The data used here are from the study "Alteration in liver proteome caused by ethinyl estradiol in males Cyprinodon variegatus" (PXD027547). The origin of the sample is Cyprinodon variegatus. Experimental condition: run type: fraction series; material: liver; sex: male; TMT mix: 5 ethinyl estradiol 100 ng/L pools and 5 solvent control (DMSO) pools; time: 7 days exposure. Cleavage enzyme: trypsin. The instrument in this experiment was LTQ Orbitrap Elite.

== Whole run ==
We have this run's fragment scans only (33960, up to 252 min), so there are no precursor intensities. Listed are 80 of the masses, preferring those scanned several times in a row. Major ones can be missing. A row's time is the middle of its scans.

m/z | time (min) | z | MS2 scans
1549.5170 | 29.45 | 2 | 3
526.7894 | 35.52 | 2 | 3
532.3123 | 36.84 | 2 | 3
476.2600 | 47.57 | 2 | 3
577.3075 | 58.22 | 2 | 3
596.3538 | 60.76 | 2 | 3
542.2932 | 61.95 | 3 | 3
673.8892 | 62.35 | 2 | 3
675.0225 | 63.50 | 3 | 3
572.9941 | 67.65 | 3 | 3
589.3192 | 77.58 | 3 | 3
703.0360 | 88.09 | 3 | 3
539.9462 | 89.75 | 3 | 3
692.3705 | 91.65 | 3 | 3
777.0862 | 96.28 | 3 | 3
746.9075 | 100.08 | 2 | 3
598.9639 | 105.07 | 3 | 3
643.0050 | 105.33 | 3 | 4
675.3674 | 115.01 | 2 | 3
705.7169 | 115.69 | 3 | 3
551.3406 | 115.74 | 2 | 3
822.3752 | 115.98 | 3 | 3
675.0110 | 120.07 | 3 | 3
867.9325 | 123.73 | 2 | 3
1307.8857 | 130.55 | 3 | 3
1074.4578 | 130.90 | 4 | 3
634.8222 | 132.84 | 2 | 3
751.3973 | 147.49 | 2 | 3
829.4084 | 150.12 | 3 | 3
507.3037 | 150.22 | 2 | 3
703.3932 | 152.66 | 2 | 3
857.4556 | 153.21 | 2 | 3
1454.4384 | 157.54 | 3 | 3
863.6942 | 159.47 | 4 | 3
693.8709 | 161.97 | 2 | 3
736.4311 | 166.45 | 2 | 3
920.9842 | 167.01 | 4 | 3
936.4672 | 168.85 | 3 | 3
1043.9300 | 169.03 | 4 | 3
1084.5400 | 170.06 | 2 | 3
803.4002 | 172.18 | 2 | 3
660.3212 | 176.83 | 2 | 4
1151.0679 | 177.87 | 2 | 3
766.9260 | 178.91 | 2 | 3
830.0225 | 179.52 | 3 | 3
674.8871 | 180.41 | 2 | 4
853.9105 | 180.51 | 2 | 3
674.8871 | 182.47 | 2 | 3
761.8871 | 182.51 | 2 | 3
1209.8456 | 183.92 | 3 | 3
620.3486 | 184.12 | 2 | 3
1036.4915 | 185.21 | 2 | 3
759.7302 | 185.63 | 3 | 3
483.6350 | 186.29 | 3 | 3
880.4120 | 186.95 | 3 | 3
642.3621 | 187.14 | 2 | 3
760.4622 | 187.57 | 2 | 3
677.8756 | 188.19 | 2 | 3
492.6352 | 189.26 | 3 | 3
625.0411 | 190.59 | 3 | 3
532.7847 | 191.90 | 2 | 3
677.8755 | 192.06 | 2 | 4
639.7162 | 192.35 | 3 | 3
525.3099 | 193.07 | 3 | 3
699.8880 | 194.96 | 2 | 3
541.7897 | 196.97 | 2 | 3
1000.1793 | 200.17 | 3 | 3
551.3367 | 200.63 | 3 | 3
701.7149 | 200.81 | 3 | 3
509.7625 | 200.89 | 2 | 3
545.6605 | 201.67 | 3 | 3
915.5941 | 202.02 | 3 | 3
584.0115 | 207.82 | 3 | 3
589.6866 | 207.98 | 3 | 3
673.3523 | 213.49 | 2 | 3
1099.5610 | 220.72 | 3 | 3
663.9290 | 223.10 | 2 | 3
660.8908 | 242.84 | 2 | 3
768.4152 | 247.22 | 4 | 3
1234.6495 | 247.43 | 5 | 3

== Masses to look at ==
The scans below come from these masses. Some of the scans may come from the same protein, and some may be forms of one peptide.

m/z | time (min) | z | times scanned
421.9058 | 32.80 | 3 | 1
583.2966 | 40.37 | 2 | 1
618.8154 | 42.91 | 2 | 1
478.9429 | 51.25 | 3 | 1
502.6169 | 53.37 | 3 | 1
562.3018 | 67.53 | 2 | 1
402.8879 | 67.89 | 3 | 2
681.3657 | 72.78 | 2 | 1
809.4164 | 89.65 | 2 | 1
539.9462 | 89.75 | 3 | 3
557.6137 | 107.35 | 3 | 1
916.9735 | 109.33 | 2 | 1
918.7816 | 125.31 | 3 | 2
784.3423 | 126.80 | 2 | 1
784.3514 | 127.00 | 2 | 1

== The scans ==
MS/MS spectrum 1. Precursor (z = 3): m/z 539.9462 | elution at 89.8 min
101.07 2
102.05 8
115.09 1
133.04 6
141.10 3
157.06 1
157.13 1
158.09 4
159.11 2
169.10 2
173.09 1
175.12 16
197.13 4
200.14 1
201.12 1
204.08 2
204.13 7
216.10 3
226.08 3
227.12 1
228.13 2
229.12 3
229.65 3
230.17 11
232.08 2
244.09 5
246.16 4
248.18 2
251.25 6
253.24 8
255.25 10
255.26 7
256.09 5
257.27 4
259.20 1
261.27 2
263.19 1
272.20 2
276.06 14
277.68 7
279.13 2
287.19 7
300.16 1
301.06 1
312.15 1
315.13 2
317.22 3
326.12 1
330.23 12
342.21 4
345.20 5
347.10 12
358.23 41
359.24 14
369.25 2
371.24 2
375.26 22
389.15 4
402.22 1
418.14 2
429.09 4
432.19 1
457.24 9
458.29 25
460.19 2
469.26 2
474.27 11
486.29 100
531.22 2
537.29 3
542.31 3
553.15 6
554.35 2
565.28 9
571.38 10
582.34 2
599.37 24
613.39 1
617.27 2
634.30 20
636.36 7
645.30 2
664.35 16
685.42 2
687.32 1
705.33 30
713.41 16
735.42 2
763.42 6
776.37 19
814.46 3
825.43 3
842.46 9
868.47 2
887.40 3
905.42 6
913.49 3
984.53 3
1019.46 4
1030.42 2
Ions assigned:
- 175.12: y(1) +R
- 246.16: y(2) +A
- 359.24: y(3) +L
- 474.27: y(4) +D
- 634.30: y(5) +C[+57.0215]
- 705.33: y(6) +A
- 776.37: y(7) +A
- 905.42: y(8) +E
- 1019.46: y(9) +N
- 287.19: b(1) +[+229.1629]-G
- 358.23: b(2) +A
- 486.29: b(3) +Q
- 599.37: b(4) +I
- 713.41: b(5) +N
- 842.46: b(6) +E
- 913.49: b(7) +A
- 984.53: b(8) +A
- 158.09: y(1)-NH3
- 342.21: y(3)-NH3
- 457.24: y(4)-NH3
- 617.27: y(5)-NH3
- 687.32: y(6)-H2O
- 887.40: y(8)-H2O
- 469.26: b(3)-NH3
- 582.34: b(4)-NH3
- 825.43: b(6)-NH3
- 259.20: a(1)
- 330.23: a(2)
- 458.29: a(3)
- 571.38: a(4)
- 685.42: a(5)
- 814.46: a(6)
- 200.14: internal-IN-CO
- 201.12: internal-DL-CO
- 204.08: internal-AC[+57.0215]-CO
- 216.10: internal-NE-CO
- 226.08: internal-NE-H2O
- 228.13: internal-IN
- 229.12: internal-DL
- 232.08: internal-AC[+57.0215]
- 244.09: internal-NE
- 276.06: internal-C[+57.0215]D
- 300.16: internal-DLA
- 315.13: internal-NEA
- 347.10: internal-AC[+57.0215]D
- 389.15: internal-C[+57.0215]DL
- 418.14: internal-AAC[+57.0215]D
- 460.19: internal-AC[+57.0215]DL
- 101.07: Q immonium
- 102.05: E immonium
- 133.04: C(cam) immonium
- 230.17: whole tag
Rank 1: [+229.1629]-GAQINEAAC[+57.0215]DLAR
Posterior probability: 99%
Runners-up: none found

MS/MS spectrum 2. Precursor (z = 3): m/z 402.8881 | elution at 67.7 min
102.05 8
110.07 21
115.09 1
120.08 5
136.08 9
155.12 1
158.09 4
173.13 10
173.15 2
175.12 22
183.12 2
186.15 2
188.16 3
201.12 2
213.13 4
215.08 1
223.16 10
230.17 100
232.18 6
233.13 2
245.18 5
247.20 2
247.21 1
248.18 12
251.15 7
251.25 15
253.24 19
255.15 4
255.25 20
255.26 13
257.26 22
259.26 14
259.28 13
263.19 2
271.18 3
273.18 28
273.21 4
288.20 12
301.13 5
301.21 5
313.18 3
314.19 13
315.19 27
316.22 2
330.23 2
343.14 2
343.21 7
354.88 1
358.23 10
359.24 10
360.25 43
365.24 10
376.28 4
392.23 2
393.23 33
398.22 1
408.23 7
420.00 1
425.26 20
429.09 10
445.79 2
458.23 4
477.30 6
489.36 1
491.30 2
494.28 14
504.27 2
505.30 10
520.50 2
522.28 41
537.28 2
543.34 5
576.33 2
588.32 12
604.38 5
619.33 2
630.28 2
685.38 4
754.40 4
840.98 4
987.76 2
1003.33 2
Ions assigned:
- 175.12: y(1) +R
- 288.20: y(2) +I
- 425.26: y(3) +H
- 213.13: y(3)++
- 588.32: y(4) +Y
- 685.38: y(5) +P
- 393.23: b(1) +[+229.1629]-Y
- 522.28: b(2) +E
- 619.33: b(3) +P
- 158.09: y(1)-NH3
- 271.18: y(2)-NH3
- 408.23: y(3)-NH3
- 504.27: b(2)-H2O
- 365.24: a(1)
- 494.28: a(2)
- 102.05: E immonium
- 110.07: H immonium
- 136.08: Y immonium
- 230.17: whole tag
Rank 1: [+229.1629]-YEPYHIR
Posterior probability: 99%
Runners-up: none found

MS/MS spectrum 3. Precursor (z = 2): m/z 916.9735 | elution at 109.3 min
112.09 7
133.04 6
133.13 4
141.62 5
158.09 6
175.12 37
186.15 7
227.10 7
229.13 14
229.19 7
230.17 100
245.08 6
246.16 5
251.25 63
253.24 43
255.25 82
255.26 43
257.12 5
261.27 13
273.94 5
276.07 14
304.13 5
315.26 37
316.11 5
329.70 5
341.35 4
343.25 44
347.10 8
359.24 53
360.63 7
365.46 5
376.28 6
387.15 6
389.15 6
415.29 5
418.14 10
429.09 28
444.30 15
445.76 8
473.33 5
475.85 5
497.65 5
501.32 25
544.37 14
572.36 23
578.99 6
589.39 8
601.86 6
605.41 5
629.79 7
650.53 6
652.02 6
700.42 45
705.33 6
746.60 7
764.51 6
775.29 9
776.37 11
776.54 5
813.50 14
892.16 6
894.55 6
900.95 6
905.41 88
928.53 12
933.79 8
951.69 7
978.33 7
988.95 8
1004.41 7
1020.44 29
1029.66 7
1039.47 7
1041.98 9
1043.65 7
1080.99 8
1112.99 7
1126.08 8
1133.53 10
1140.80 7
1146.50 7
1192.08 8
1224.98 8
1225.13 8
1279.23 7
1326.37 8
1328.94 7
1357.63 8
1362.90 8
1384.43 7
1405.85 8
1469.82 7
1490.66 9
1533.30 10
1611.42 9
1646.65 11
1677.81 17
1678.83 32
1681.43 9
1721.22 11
Relative to scan 1, the neutral mass is about 215.12 Da heavier. Recurring here: that scan's y(1), y(2), y(3), y(6), y(7) and y(8). Shifted by that mass: that scan's b(5) to 928.53 (b(7) here).
Ions assigned:
- 175.12: y(1) +R
- 246.16: y(2) +A
- 359.24: y(3) +L
- 705.33: y(6) +AC[+57.0215]D
- 776.37: y(7) +A
- 905.41: y(8) +E
- 1020.44: y(9) +N[+0.9840]
- 1133.53: y(10) +I
- 343.25: b(1) +[+229.1629]-L
- 444.30: b(2) +T
- 501.32: b(3) +G
- 572.36: b(4) +A
- 700.42: b(5) +Q
- 813.50: b(6) +I
- 928.53: b(7) +N[+0.9840]
- 158.09: y(1)-NH3
- 229.13: y(2)-NH3
- 315.26: a(1)
- 473.33: a(3)
- 544.37: a(4)
- 257.12: internal-GAQ
- 316.11: internal-N[+0.9840]EA
- 347.10: internal-AC[+57.0215]D
- 387.15: internal-N[+0.9840]EAA
- 389.15: internal-C[+57.0215]DL
- 418.14: internal-AAC[+57.0215]D
- 112.09: R-NH3 immonium
- 133.04: C(cam) immonium
- 230.17: whole tag
Rank 1: [+229.1629]-LTGAQIN[+0.9840]EAAC[+57.0215]DLAR
Posterior probability: 99%
Runners-up: none found

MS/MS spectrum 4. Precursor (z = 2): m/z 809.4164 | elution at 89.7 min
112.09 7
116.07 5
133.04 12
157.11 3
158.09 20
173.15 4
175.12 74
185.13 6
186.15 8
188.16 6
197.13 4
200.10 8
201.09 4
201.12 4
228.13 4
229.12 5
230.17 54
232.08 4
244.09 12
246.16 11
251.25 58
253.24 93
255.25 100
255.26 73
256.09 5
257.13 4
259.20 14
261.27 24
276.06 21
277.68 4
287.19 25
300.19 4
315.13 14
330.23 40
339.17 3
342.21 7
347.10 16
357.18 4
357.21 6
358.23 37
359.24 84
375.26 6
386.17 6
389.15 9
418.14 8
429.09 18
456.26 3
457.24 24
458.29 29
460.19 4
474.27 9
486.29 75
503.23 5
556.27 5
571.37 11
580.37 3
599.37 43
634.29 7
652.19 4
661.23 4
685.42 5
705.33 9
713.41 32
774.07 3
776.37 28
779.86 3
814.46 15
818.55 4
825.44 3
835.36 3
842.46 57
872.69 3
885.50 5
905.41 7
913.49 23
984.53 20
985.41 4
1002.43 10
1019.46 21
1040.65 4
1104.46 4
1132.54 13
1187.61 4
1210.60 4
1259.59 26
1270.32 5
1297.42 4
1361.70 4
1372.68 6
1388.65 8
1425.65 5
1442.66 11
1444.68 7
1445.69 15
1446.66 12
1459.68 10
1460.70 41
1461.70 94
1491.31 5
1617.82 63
Same neutral mass as scan 1, at another charge and at about the same time. Recurring here: scan 1's y(2), y(3), y(4), y(5), y(6), y(7), y(8) and y(9).
Ions assigned:
- 175.12: y(1) +R
- 246.16: y(2) +A
- 359.24: y(3) +L
- 474.27: y(4) +D
- 634.29: y(5) +C[+57.0215]
- 705.33: y(6) +A
- 776.37: y(7) +A
- 905.41: y(8) +E
- 1019.46: y(9) +N
- 1132.54: y(10) +I
- 287.19: b(1) +[+229.1629]-G
- 358.23: b(2) +A
- 486.29: b(3) +Q
- 599.37: b(4) +I
- 713.41: b(5) +N
- 842.46: b(6) +E
- 913.49: b(7) +A
- 984.53: b(8) +A
- 1259.59: b(10) +C[+57.0215]D
- 1372.68: b(11) +L
- 157.11: y(1)-H2O
- 158.09: y(1)-NH3
- 342.21: y(3)-NH3
- 456.26: y(4)-H2O
- 457.24: y(4)-NH3
- 1002.43: y(9)-NH3
- 825.44: b(6)-NH3
- 259.20: a(1)
- 330.23: a(2)
- 458.29: a(3)
- 571.37: a(4)
- 685.42: a(5)
- 814.46: a(6)
- 885.50: a(7)
- 1617.82: parent
- 185.13: internal-LA
- 200.10: internal-AQ
- 201.09: internal-EA
- 201.12: internal-DL-CO
- 228.13: internal-IN
- 229.12: internal-DL
- 232.08: internal-AC[+57.0215]
- 244.09: internal-NE
- 276.06: internal-C[+57.0215]D
- 315.13: internal-NEA
- 339.17: internal-INE-H2O
- 347.10: internal-AC[+57.0215]D
- 357.18: internal-INE
- 386.17: internal-NEAA
- 389.15: internal-C[+57.0215]DL
- 418.14: internal-AAC[+57.0215]D
- 460.19: internal-AC[+57.0215]DL
- 112.09: R-NH3 immonium
- 133.04: C(cam) immonium
- 230.17: whole tag
Rank 1: [+229.1629]-GAQINEAAC[+57.0215]DLAR
Posterior probability: 99%
Runners-up: none found

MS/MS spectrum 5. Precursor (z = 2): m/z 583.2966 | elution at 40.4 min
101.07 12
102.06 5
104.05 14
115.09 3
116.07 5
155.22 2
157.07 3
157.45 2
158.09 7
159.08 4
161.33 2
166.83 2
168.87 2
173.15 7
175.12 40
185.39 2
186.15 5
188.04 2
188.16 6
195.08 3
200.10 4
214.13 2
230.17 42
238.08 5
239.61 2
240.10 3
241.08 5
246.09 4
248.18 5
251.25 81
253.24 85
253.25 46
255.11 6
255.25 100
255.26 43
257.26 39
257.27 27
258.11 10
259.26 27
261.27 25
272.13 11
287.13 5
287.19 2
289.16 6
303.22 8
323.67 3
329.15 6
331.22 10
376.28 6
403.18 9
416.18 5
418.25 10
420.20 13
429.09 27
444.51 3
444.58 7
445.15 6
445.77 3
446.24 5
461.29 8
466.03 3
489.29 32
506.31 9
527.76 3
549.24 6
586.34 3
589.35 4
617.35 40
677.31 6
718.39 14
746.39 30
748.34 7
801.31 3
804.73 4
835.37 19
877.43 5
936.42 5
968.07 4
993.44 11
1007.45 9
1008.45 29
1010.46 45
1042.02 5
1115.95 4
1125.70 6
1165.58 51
Ions assigned:
- 175.12: y(1) +R
- 289.16: y(2) +N
- 420.20: y(3) +M
- 549.24: y(4) +E
- 677.31: y(5) +Q
- 748.34: y(6) +A
- 835.37: y(7) +S
- 331.22: b(1) +[+229.1629]-T
- 418.25: b(2) +S
- 489.29: b(3) +A
- 617.35: b(4) +Q
- 746.39: b(5) +E
- 877.43: b(6) +M
- 158.09: y(1)-NH3
- 272.13: y(2)-NH3
- 403.18: y(3)-NH3
- 303.22: a(1)
- 461.29: a(3)
- 589.35: a(4)
- 718.39: a(5)
- 1165.58: parent
- 287.13: internal-SAQ
- 329.15: internal-AQE
- 416.18: internal-SAQE
- 101.07: Q immonium
- 102.06: E immonium
- 104.05: M immonium
- 230.17: whole tag
Rank 1: [+229.1629]-TSAQEMNR
Posterior probability: 99%
Runners-up: none found

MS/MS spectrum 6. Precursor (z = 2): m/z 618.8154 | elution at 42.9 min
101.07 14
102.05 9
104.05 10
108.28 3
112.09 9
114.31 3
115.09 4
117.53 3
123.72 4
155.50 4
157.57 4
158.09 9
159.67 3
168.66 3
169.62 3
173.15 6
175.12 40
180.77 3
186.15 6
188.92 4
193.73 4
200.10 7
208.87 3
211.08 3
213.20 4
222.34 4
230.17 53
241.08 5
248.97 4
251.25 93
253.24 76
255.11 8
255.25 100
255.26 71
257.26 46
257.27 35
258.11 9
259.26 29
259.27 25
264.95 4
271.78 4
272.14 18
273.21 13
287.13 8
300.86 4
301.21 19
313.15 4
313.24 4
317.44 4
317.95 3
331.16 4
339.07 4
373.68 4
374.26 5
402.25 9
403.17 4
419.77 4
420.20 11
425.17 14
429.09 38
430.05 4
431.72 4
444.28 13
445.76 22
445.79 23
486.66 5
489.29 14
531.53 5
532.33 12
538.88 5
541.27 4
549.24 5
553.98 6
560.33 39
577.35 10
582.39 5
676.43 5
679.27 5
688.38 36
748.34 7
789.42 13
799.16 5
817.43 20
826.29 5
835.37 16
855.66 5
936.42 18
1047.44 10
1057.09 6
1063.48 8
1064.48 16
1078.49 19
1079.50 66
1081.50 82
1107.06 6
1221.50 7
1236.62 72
Compared with scan 5, this peptide measures about 71.04 Da heavier. Shared peaks include scan 5's y(1), y(3), y(4), y(6) and y(7). Moved by the same mass: scan 5's b(1) to 402.25 (b(2) here), b(2) to 489.29 (b(3) here), b(3) to 560.33 (b(4) here), b(4) to 688.38 (b(5) here), b(5) to 817.43 (b(6) here).
Ions assigned:
- 175.12: y(1) +R
- 420.20: y(3) +MN
- 549.24: y(4) +E
- 748.34: y(6) +AQ
- 835.37: y(7) +S
- 936.42: y(8) +T
- 301.21: b(1) +[+229.1629]-A
- 402.25: b(2) +T
- 489.29: b(3) +S
- 560.33: b(4) +A
- 688.38: b(5) +Q
- 817.43: b(6) +E
- 158.09: y(1)-NH3
- 272.14: y(2)-NH3
- 403.17: y(3)-NH3
- 273.21: a(1)
- 374.26: a(2)
- 532.33: a(4)
- 789.42: a(6)
- 1236.62: parent
- 101.07: Q immonium
- 102.05: E immonium
- 104.05: M immonium
- 112.09: R-NH3 immonium
- 230.17: whole tag
Rank 1: [+229.1629]-ATSAQEMNR
Posterior probability: 99%
Runners-up: none found

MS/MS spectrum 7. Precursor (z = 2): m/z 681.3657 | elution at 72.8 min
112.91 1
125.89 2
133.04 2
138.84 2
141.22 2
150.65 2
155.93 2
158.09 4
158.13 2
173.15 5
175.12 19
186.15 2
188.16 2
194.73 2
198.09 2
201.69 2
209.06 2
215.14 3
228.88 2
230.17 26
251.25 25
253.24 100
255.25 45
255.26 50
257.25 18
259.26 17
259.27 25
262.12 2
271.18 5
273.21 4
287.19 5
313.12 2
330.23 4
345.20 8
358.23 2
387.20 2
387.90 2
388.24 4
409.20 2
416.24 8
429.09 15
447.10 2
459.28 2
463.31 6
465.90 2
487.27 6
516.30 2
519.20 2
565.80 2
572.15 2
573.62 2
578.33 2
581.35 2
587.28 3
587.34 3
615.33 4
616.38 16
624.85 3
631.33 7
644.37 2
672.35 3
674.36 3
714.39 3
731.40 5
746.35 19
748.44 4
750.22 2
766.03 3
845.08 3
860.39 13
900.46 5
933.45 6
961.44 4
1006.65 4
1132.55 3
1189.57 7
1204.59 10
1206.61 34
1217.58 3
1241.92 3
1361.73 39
Ions assigned:
- 175.12: y(1) +R
- 616.38: y(5)
- 731.40: y(6) +D
- 287.19: b(1) +[+229.1629]-G
- 358.23: b(2) +A
- 516.30: b(4) +GT
- 631.33: b(5) +D
- 746.35: b(6) +D
- 860.39: b(7) +N
- 961.44: b(8) +T
- 158.09: y(1)-NH3
- 271.18: y(2)-NH3
- 330.23: a(2)
- 933.45: a(8)
- 1361.73: parent
- 230.17: whole tag
Rank 1: [+229.1629]-GAGTDDNTLIR
Posterior probability: 98%
Runners-up: none found

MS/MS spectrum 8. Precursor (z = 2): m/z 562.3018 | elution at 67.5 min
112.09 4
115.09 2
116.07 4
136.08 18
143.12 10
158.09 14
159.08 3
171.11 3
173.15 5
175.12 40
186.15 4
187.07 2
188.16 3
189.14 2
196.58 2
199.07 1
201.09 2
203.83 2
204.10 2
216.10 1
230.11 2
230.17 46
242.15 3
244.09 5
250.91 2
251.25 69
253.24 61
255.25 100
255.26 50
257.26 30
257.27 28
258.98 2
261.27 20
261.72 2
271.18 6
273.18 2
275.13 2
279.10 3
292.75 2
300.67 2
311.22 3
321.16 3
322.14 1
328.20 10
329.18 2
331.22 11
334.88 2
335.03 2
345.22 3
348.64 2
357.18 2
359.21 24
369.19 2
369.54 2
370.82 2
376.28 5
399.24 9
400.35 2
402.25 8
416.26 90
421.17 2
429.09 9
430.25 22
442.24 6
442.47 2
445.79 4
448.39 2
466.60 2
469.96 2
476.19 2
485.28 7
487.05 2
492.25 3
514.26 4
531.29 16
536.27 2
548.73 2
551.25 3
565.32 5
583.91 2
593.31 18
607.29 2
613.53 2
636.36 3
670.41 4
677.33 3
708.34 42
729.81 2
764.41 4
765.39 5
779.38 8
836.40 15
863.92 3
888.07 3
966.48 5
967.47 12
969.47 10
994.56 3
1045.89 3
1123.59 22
Ions assigned:
- 175.12: y(1) +R
- 345.22: y(3) +GI
- 416.26: y(4) +A
- 531.29: y(5) +N[+0.9840]
- 765.39: y(7) +AY
- 359.21: b(1) +[+229.1629]-E
- 430.25: b(2) +A
- 593.31: b(3) +Y
- 708.34: b(4) +N[+0.9840]
- 779.38: b(5) +A
- 836.40: b(6) +G
- 158.09: y(1)-NH3
- 271.18: y(2)-NH3
- 328.20: y(3)-NH3
- 399.24: y(4)-NH3
- 514.26: y(5)-NH3
- 677.33: y(6)-NH3
- 331.22: a(1)
- 402.25: a(2)
- 565.32: a(3)
- 242.15: internal-AGI
- 244.09: internal-N[+0.9840]AG
- 357.18: internal-N[+0.9840]AGI
- 421.17: internal-AYN[+0.9840]A
- 112.09: R-NH3 immonium
- 136.08: Y immonium
- 230.17: whole tag
Rank 1: [+229.1629]-EAYN[+0.9840]AGIR
Posterior probability: 99%
Runners-up: none found

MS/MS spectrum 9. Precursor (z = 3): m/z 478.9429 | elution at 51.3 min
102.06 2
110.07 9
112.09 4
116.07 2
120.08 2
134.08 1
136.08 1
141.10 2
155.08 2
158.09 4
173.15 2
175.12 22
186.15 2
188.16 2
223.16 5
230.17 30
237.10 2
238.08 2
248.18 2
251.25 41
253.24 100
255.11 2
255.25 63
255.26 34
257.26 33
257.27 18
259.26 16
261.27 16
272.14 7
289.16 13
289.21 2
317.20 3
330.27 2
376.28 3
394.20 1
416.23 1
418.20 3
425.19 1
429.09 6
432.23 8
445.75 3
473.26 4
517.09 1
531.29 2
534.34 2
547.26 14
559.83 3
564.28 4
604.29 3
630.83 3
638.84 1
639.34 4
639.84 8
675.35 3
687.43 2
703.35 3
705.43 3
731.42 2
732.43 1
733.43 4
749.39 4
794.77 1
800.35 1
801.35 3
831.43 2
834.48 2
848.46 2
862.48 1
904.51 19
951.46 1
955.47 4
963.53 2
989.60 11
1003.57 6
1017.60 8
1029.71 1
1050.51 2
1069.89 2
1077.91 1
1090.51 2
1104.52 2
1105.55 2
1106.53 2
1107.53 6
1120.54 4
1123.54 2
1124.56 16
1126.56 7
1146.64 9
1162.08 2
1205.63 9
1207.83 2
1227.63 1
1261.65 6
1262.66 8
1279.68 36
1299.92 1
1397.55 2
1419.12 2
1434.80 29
Ions assigned:
- 175.12: y(1) +R
- 289.16: y(2) +N
- 418.20: y(3) +E
- 531.29: y(4) +L
- 1003.57: y(6) +DK[+229.1629]
- 317.20: b(1) +[+229.1629]-S
- 432.23: b(2) +D
- 547.26: b(3) +D
- 904.51: b(4) +K[+229.1629]
- 1017.60: b(5) +L
- 1146.64: b(6) +E
- 158.09: y(1)-NH3
- 272.14: y(2)-NH3
- 289.21: a(1)
- 989.60: a(5)
- 1434.80: parent
- 102.06: E immonium
- 112.09: R-NH3 immonium
- 230.17: whole tag
Rank 1: [+229.1629]-SDDK[+229.1629]LENR
Posterior probability: 90%
Runners-up: none found

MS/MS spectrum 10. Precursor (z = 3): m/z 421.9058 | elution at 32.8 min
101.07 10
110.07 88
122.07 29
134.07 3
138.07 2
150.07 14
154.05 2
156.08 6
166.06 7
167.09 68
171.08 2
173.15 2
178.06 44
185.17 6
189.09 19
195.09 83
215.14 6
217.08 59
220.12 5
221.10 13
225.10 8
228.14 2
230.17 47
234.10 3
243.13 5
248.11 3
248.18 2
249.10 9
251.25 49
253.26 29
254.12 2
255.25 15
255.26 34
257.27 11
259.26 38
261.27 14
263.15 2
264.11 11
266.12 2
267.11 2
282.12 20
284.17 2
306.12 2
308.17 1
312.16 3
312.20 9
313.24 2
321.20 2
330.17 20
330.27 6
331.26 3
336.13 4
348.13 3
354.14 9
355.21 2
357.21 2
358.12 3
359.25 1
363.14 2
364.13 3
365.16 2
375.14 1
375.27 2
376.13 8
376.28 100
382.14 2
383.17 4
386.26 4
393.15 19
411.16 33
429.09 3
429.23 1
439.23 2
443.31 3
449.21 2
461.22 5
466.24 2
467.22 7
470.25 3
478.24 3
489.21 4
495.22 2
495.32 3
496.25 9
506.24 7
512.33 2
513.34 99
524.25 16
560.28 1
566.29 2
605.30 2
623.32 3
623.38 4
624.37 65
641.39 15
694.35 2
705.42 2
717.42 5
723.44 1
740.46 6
Ions assigned:
- 376.28: y(1) +K[+229.1629]
- 513.34: y(2) +H
- 641.39: y(3) +Q
- 321.20: y(3)++
- 740.46: y(4) +V
- 357.21: y(7)+++ +SEL
- 195.09: b(2) +GH
- 282.12: b(3) +S
- 411.16: b(4) +E
- 524.25: b(5) +L
- 623.32: b(6) +V
- 359.25: y(1)-NH3
- 495.32: y(2)-H2O
- 623.38: y(3)-H2O
- 624.37: y(3)-NH3
- 723.44: y(4)-NH3
- 264.11: b(3)-H2O
- 393.15: b(4)-H2O
- 506.24: b(5)-H2O
- 605.30: b(6)-H2O
- 167.09: a(2)
- 254.12: a(3)
- 383.17: a(4)
- 496.25: a(5)
- 189.09: internal-SE-CO
- 215.14: internal-EL-CO
- 217.08: internal-SE
- 225.10: internal-HS
- 228.14: internal-VQ
- 243.13: internal-EL
- 266.12: internal-QH
- 312.16: internal-SEL-H2O
- 330.17: internal-SEL
- 336.13: internal-HSE-H2O
- 354.14: internal-HSE
- 429.23: internal-SELV
- 467.22: internal-HSEL
- 101.07: Q immonium
- 110.07: H immonium
- 230.17: whole tag
Rank 1: GHSELVQHK[+229.1629]
Posterior probability: 99%
Runners-up: none found

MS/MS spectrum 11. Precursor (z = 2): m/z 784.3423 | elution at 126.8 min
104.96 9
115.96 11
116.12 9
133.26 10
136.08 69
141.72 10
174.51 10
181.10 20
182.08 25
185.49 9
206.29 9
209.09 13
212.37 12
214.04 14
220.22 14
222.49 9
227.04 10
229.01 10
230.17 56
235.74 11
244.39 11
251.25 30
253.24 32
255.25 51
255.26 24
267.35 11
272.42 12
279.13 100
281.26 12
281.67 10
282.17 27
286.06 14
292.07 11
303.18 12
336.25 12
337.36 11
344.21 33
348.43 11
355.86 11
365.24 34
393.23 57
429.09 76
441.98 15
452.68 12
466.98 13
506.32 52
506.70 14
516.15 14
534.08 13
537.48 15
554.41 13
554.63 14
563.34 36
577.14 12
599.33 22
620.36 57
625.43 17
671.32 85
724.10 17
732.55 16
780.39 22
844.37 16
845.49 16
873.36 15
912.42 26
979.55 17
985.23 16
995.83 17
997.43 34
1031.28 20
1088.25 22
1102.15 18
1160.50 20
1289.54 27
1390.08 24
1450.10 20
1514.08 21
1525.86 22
Ions assigned:
- 182.08: y(1) +Y
- 279.13: y(2) +P
- 393.23: b(1) +[+229.1629]-Y
- 506.32: b(2) +I
- 563.34: b(3) +G
- 620.36: b(4) +G
- 780.39: b(5) +C[+57.0215]
- 997.43: b(7) +C[+57.0215]G
- 1160.50: b(8) +Y
- 1289.54: b(9) +E
- 365.24: a(1)
- 136.08: Y immonium
- 230.17: whole tag
Rank 1: [+229.1629]-YIGGC[+57.0215]C[+57.0215]GYEPY
Posterior probability: 99%
Runners-up: none found

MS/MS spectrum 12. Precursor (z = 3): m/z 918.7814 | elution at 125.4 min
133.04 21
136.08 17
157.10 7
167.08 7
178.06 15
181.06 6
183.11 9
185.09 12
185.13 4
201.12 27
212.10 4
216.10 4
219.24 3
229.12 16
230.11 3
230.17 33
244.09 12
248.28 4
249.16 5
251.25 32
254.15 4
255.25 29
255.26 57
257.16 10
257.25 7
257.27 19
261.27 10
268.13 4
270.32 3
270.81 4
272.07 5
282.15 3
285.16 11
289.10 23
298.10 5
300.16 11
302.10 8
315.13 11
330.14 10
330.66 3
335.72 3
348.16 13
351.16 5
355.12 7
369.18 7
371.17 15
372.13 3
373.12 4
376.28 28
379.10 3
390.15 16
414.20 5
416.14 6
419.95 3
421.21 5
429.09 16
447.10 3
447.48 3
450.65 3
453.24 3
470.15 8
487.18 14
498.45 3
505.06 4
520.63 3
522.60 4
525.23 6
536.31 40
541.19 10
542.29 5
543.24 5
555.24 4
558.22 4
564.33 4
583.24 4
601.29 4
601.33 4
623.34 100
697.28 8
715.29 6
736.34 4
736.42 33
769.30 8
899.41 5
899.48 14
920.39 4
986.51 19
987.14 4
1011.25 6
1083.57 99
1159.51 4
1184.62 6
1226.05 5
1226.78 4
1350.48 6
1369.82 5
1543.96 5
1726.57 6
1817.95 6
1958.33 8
Ions assigned:
- 376.28: y(1) +K[+229.1629]
- 536.31: y(2) +C[+57.0215]
- 623.34: y(3) +S
- 736.42: y(4) +L
- 899.48: y(5) +Y
- 986.51: y(6) +S
- 1083.57: y(7) +P
- 542.29: y(7)++
- 1184.62: y(8) +T
- 229.12: b(2) +EV
- 300.16: b(3) +A
- 414.20: b(4) +N
- 543.24: b(5) +E
- 715.29: b(7) +GD
- 899.41: b(9) +AL
- 282.15: b(3)-H2O
- 525.23: b(5)-H2O
- 583.24: b(6)-NH3
- 697.28: b(7)-H2O
- 769.30: b(8)-NH3
- 201.12: a(2)
- 157.10: internal-GV
- 167.08: internal-PS-H2O
- 185.09: internal-PS
- 185.13: internal-AL
- 212.10: internal-QT-H2O
- 216.10: internal-NE-CO
- 230.11: internal-QT
- 244.09: internal-NE
- 285.16: internal-VAN
- 289.10: internal-C[+57.0215]Q
- 302.10: internal-EGD
- 315.13: internal-ANE
- 330.14: internal-PSY-H2O
- 348.16: internal-PSY
- 372.13: internal-C[+57.0215]QT-H2O
- 390.15: internal-C[+57.0215]QT
- 416.14: internal-NEGD
- 133.04: C(cam) immonium
- 136.08: Y immonium
- 230.17: whole tag
Rank 1: EVANEGDALVAGGVC[+57.0215]QTPSYLSC[+57.0215]K[+229.1629]
Posterior probability: 99%
Runners-up: none found

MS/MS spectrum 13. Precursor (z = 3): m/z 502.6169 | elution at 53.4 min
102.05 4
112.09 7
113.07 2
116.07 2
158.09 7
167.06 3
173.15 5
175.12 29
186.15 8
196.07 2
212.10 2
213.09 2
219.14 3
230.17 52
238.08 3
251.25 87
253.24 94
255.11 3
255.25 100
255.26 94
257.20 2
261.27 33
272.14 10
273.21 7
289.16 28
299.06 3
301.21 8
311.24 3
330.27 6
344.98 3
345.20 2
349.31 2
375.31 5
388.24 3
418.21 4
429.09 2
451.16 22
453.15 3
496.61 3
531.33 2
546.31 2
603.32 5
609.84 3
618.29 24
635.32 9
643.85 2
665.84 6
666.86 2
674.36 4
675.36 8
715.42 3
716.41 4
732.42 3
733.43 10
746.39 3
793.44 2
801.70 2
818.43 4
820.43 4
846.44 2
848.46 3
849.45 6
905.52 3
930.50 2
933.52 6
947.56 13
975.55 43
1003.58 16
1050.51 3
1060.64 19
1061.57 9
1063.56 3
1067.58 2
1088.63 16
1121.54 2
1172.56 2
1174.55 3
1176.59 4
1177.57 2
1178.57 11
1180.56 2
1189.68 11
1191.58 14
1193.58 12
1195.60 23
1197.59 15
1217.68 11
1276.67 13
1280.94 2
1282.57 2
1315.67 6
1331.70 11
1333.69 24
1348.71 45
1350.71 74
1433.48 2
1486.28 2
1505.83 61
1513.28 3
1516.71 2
Against scan 9, the neutral mass is about 71.02 Da heavier. Shared peaks include that scan's y(1), y(2), y(3) and y(6). Moved by the same mass: that scan's b(4) to 975.55 (b(5) here), b(5) to 1088.63 (b(6) here), b(6) to 1217.68 (b(7) here).
Ions assigned:
- 175.12: y(1) +R
- 289.16: y(2) +N
- 418.21: y(3) +E
- 1003.58: y(6) +DK[+229.1629]L
- 603.32: y(8)++ +SD
- 301.21: b(1) +[+229.1629]-A
- 388.24: b(2) +S
- 618.29: b(4) +DD
- 975.55: b(5) +K[+229.1629]
- 1088.63: b(6) +L
- 1217.68: b(7) +E
- 158.09: y(1)-NH3
- 272.14: y(2)-NH3
- 273.21: a(1)
- 947.56: a(5)
- 1060.64: a(6)
- 1189.68: a(7)
- 496.61: parent-H2O+++
- 1505.83: parent
- 102.05: E immonium
- 112.09: R-NH3 immonium
- 230.17: whole tag
Rank 1: [+229.1629]-ASDDK[+229.1629]LENR
Posterior probability: 99%
Runners-up: none found

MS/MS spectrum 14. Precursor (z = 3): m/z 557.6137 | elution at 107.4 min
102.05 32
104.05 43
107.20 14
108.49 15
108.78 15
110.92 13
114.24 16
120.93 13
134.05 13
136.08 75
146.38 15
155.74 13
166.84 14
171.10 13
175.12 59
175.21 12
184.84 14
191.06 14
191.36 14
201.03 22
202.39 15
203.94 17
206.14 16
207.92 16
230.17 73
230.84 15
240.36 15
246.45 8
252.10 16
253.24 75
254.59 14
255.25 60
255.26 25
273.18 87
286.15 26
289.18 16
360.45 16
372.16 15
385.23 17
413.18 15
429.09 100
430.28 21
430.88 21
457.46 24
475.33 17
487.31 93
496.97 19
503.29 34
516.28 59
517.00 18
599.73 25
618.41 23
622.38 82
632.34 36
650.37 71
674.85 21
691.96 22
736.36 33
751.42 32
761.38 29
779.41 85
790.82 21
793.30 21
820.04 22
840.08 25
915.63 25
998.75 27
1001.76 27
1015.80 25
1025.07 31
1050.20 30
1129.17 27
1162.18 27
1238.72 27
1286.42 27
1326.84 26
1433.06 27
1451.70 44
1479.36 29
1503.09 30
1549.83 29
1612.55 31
Ions assigned:
- 175.12: y(1) +R
- 503.29: y(4) +SIQ
- 632.34: y(5) +E
- 761.38: y(6) +E
- 430.28: b(2) +[+229.1629]-LS
- 487.31: b(3) +G
- 650.37: b(4) +Y
- 779.41: b(5) +E
- 286.15: y(2)-NH3
- 622.38: a(4)
- 751.42: a(5)
- 102.05: E immonium
- 104.05: M immonium
- 136.08: Y immonium
- 230.17: whole tag
Rank 1: [+229.1629]-LSGYEMEESIQR
Posterior probability: 99%
Runners-up: none found

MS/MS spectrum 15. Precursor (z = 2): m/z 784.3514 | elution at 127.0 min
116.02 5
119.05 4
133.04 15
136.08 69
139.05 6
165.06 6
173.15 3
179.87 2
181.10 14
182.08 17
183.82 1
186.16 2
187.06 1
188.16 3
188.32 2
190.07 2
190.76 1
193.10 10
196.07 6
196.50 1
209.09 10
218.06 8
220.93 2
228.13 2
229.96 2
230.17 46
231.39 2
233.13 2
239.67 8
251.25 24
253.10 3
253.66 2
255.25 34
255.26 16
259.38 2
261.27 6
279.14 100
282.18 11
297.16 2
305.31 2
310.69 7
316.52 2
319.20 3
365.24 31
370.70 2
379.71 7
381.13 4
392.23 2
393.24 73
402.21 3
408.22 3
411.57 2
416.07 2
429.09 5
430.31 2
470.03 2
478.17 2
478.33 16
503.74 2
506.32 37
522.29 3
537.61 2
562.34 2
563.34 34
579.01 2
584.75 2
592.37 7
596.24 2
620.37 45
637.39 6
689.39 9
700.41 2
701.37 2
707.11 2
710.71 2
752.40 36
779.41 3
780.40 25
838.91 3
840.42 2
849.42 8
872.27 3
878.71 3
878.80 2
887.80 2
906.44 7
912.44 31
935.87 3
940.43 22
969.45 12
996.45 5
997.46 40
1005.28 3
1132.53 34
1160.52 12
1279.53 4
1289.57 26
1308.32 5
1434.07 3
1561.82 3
Same precursor as scan 11 and at about the same time. Recurring here: that scan's b(2), b(3), b(4), b(5), b(8), b(9), y(1) and y(2).
Ions assigned:
- 182.08: y(1) +Y
- 279.14: y(2) +P
- 393.24: b(1) +[+229.1629]-Y
- 506.32: b(2) +I
- 563.34: b(3) +G
- 620.37: b(4) +G
- 780.40: b(5) +C[+57.0215]
- 940.43: b(6) +C[+57.0215]
- 997.46: b(7) +G
- 1160.52: b(8) +Y
- 1289.57: b(9) +E
- 365.24: a(1)
- 478.33: a(2)
- 592.37: a(4)
- 752.40: a(5)
- 912.44: a(6)
- 969.45: a(7)
- 1132.53: a(8)
- 190.07: internal-GC[+57.0215]-CO
- 218.06: internal-GC[+57.0215]
- 381.13: internal-C[+57.0215]GY
- 133.04: C(cam) immonium
- 136.08: Y immonium
- 230.17: whole tag
Rank 1: [+229.1629]-YIGGC[+57.0215]C[+57.0215]GYEPY
Posterior probability: 90%
Runners-up: none found

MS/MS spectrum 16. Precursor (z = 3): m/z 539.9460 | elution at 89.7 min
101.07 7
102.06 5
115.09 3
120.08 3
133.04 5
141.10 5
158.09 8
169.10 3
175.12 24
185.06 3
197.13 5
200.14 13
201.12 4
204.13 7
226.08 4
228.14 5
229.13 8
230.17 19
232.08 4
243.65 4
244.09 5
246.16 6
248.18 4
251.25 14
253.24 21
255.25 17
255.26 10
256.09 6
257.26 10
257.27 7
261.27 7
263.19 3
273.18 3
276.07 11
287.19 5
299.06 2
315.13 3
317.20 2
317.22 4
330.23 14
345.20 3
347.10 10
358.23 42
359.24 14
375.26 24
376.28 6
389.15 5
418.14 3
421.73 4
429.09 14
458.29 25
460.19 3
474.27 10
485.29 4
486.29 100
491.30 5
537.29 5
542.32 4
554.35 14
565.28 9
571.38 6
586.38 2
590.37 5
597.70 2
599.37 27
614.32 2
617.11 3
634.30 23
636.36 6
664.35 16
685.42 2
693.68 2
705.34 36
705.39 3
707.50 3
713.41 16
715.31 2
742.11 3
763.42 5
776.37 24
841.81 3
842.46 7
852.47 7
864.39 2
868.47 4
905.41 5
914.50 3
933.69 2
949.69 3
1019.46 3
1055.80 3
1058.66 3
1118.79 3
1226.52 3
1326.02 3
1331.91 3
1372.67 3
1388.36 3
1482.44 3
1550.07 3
The same precursor as scan 1 and at about the same time. Shared peaks include scan 1's y(2), y(3), y(4), y(5), y(6), y(7), y(8) and y(9).
Ions assigned:
- 175.12: y(1) +R
- 246.16: y(2) +A
- 359.24: y(3) +L
- 474.27: y(4) +D
- 634.30: y(5) +C[+57.0215]
- 705.34: y(6) +A
- 776.37: y(7) +A
- 905.41: y(8) +E
- 1019.46: y(9) +N
- 287.19: b(1) +[+229.1629]-G
- 358.23: b(2) +A
- 486.29: b(3) +Q
- 599.37: b(4) +I
- 713.41: b(5) +N
- 842.46: b(6) +E
- 1372.67: b(11)
- 158.09: y(1)-NH3
- 229.13: y(2)-NH3
- 330.23: a(2)
- 458.29: a(3)
- 571.38: a(4)
- 685.42: a(5)
- 200.14: internal-IN-CO
- 226.08: internal-NE-H2O
- 228.14: internal-IN
- 232.08: internal-AC[+57.0215]
- 244.09: internal-NE
- 276.07: internal-C[+57.0215]D
- 315.13: internal-NEA
- 347.10: internal-AC[+57.0215]D
- 389.15: internal-C[+57.0215]DL
- 418.14: internal-AAC[+57.0215]D
- 460.19: internal-AC[+57.0215]DL
- 101.07: Q immonium
- 102.06: E immonium
- 133.04: C(cam) immonium
- 230.17: whole tag
Rank 1: [+229.1629]-GAQINEAAC[+57.0215]DLAR
Posterior probability: 99%
Runners-up: none found

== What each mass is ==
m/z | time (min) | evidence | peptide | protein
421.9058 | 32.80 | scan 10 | GHSELVQHK[+229.1629] | Betaine--homocysteine S-methyltransferase 1-like (A0A3Q2CUE2)
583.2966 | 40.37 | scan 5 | [+229.1629]-TSAQEMNR | Betaine--homocysteine S-methyltransferase 1-like (A0A3Q2CUE2)
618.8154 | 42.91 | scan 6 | [+229.1629]-ATSAQEMNR | Betaine--homocysteine S-methyltransferase 1-like (A0A3Q2CUE2)
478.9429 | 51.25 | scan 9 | [+229.1629]-SDDK[+229.1629]LENR | Betaine--homocysteine S-methyltransferase 1-like (A0A3Q2CUE2)
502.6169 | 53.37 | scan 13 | [+229.1629]-ASDDK[+229.1629]LENR | Betaine--homocysteine S-methyltransferase 1-like (A0A3Q2CUE2)
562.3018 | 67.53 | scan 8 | [+229.1629]-EAYN[+0.9840]AGIR | Betaine--homocysteine S-methyltransferase 1-like (A0A3Q2CUE2)
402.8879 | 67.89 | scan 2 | [+229.1629]-YEPYHIR | Betaine--homocysteine S-methyltransferase 1-like (A0A3Q2CUE2)
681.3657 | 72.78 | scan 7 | [+229.1629]-GAGTDDNTLIR | Annexin (A0A3Q2DYM4)
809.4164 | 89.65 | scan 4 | [+229.1629]-GAQINEAAC[+57.0215]DLAR | Betaine--homocysteine S-methyltransferase 1-like (A0A3Q2CUE2)
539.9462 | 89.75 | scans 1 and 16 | [+229.1629]-GAQINEAAC[+57.0215]DLAR | Betaine--homocysteine S-methyltransferase 1-like (A0A3Q2CUE2)
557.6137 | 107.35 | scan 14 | [+229.1629]-LSGYEMEESIQR | Annexin (A0A3Q2DYM4)
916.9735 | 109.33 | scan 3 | [+229.1629]-LTGAQIN[+0.9840]EAAC[+57.0215]DLAR | Betaine--homocysteine S-methyltransferase 1-like (A0A3Q2CUE2)
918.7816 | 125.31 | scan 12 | EVANEGDALVAGGVC[+57.0215]QTPSYLSC[+57.0215]K[+229.1629] | Betaine--homocysteine S-methyltransferase 1-like (A0A3Q2CUE2)
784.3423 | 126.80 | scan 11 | [+229.1629]-YIGGC[+57.0215]C[+57.0215]GYEPY | Betaine--homocysteine S-methyltransferase 1-like (A0A3Q2CUE2)
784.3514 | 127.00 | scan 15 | [+229.1629]-YIGGC[+57.0215]C[+57.0215]GYEPY | Betaine--homocysteine S-methyltransferase 1-like (A0A3Q2CUE2)

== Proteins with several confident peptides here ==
- Scans 1, 2, 3, 4, 5, 6, 8, 9, 10, 11, 12, 13, 15 and 16: 11 peptides of Betaine--homocysteine S-methyltransferase 1-like (A0A3Q2CUE2). These scans cover residues 78-86, 92-130, 280-301, 371-379 and 381-389 of its 401 residues.
- Scans 7 and 14: 2 peptides of Annexin (A0A3Q2DYM4). These scans cover residues 212-223 and 257-267 of its 317 residues.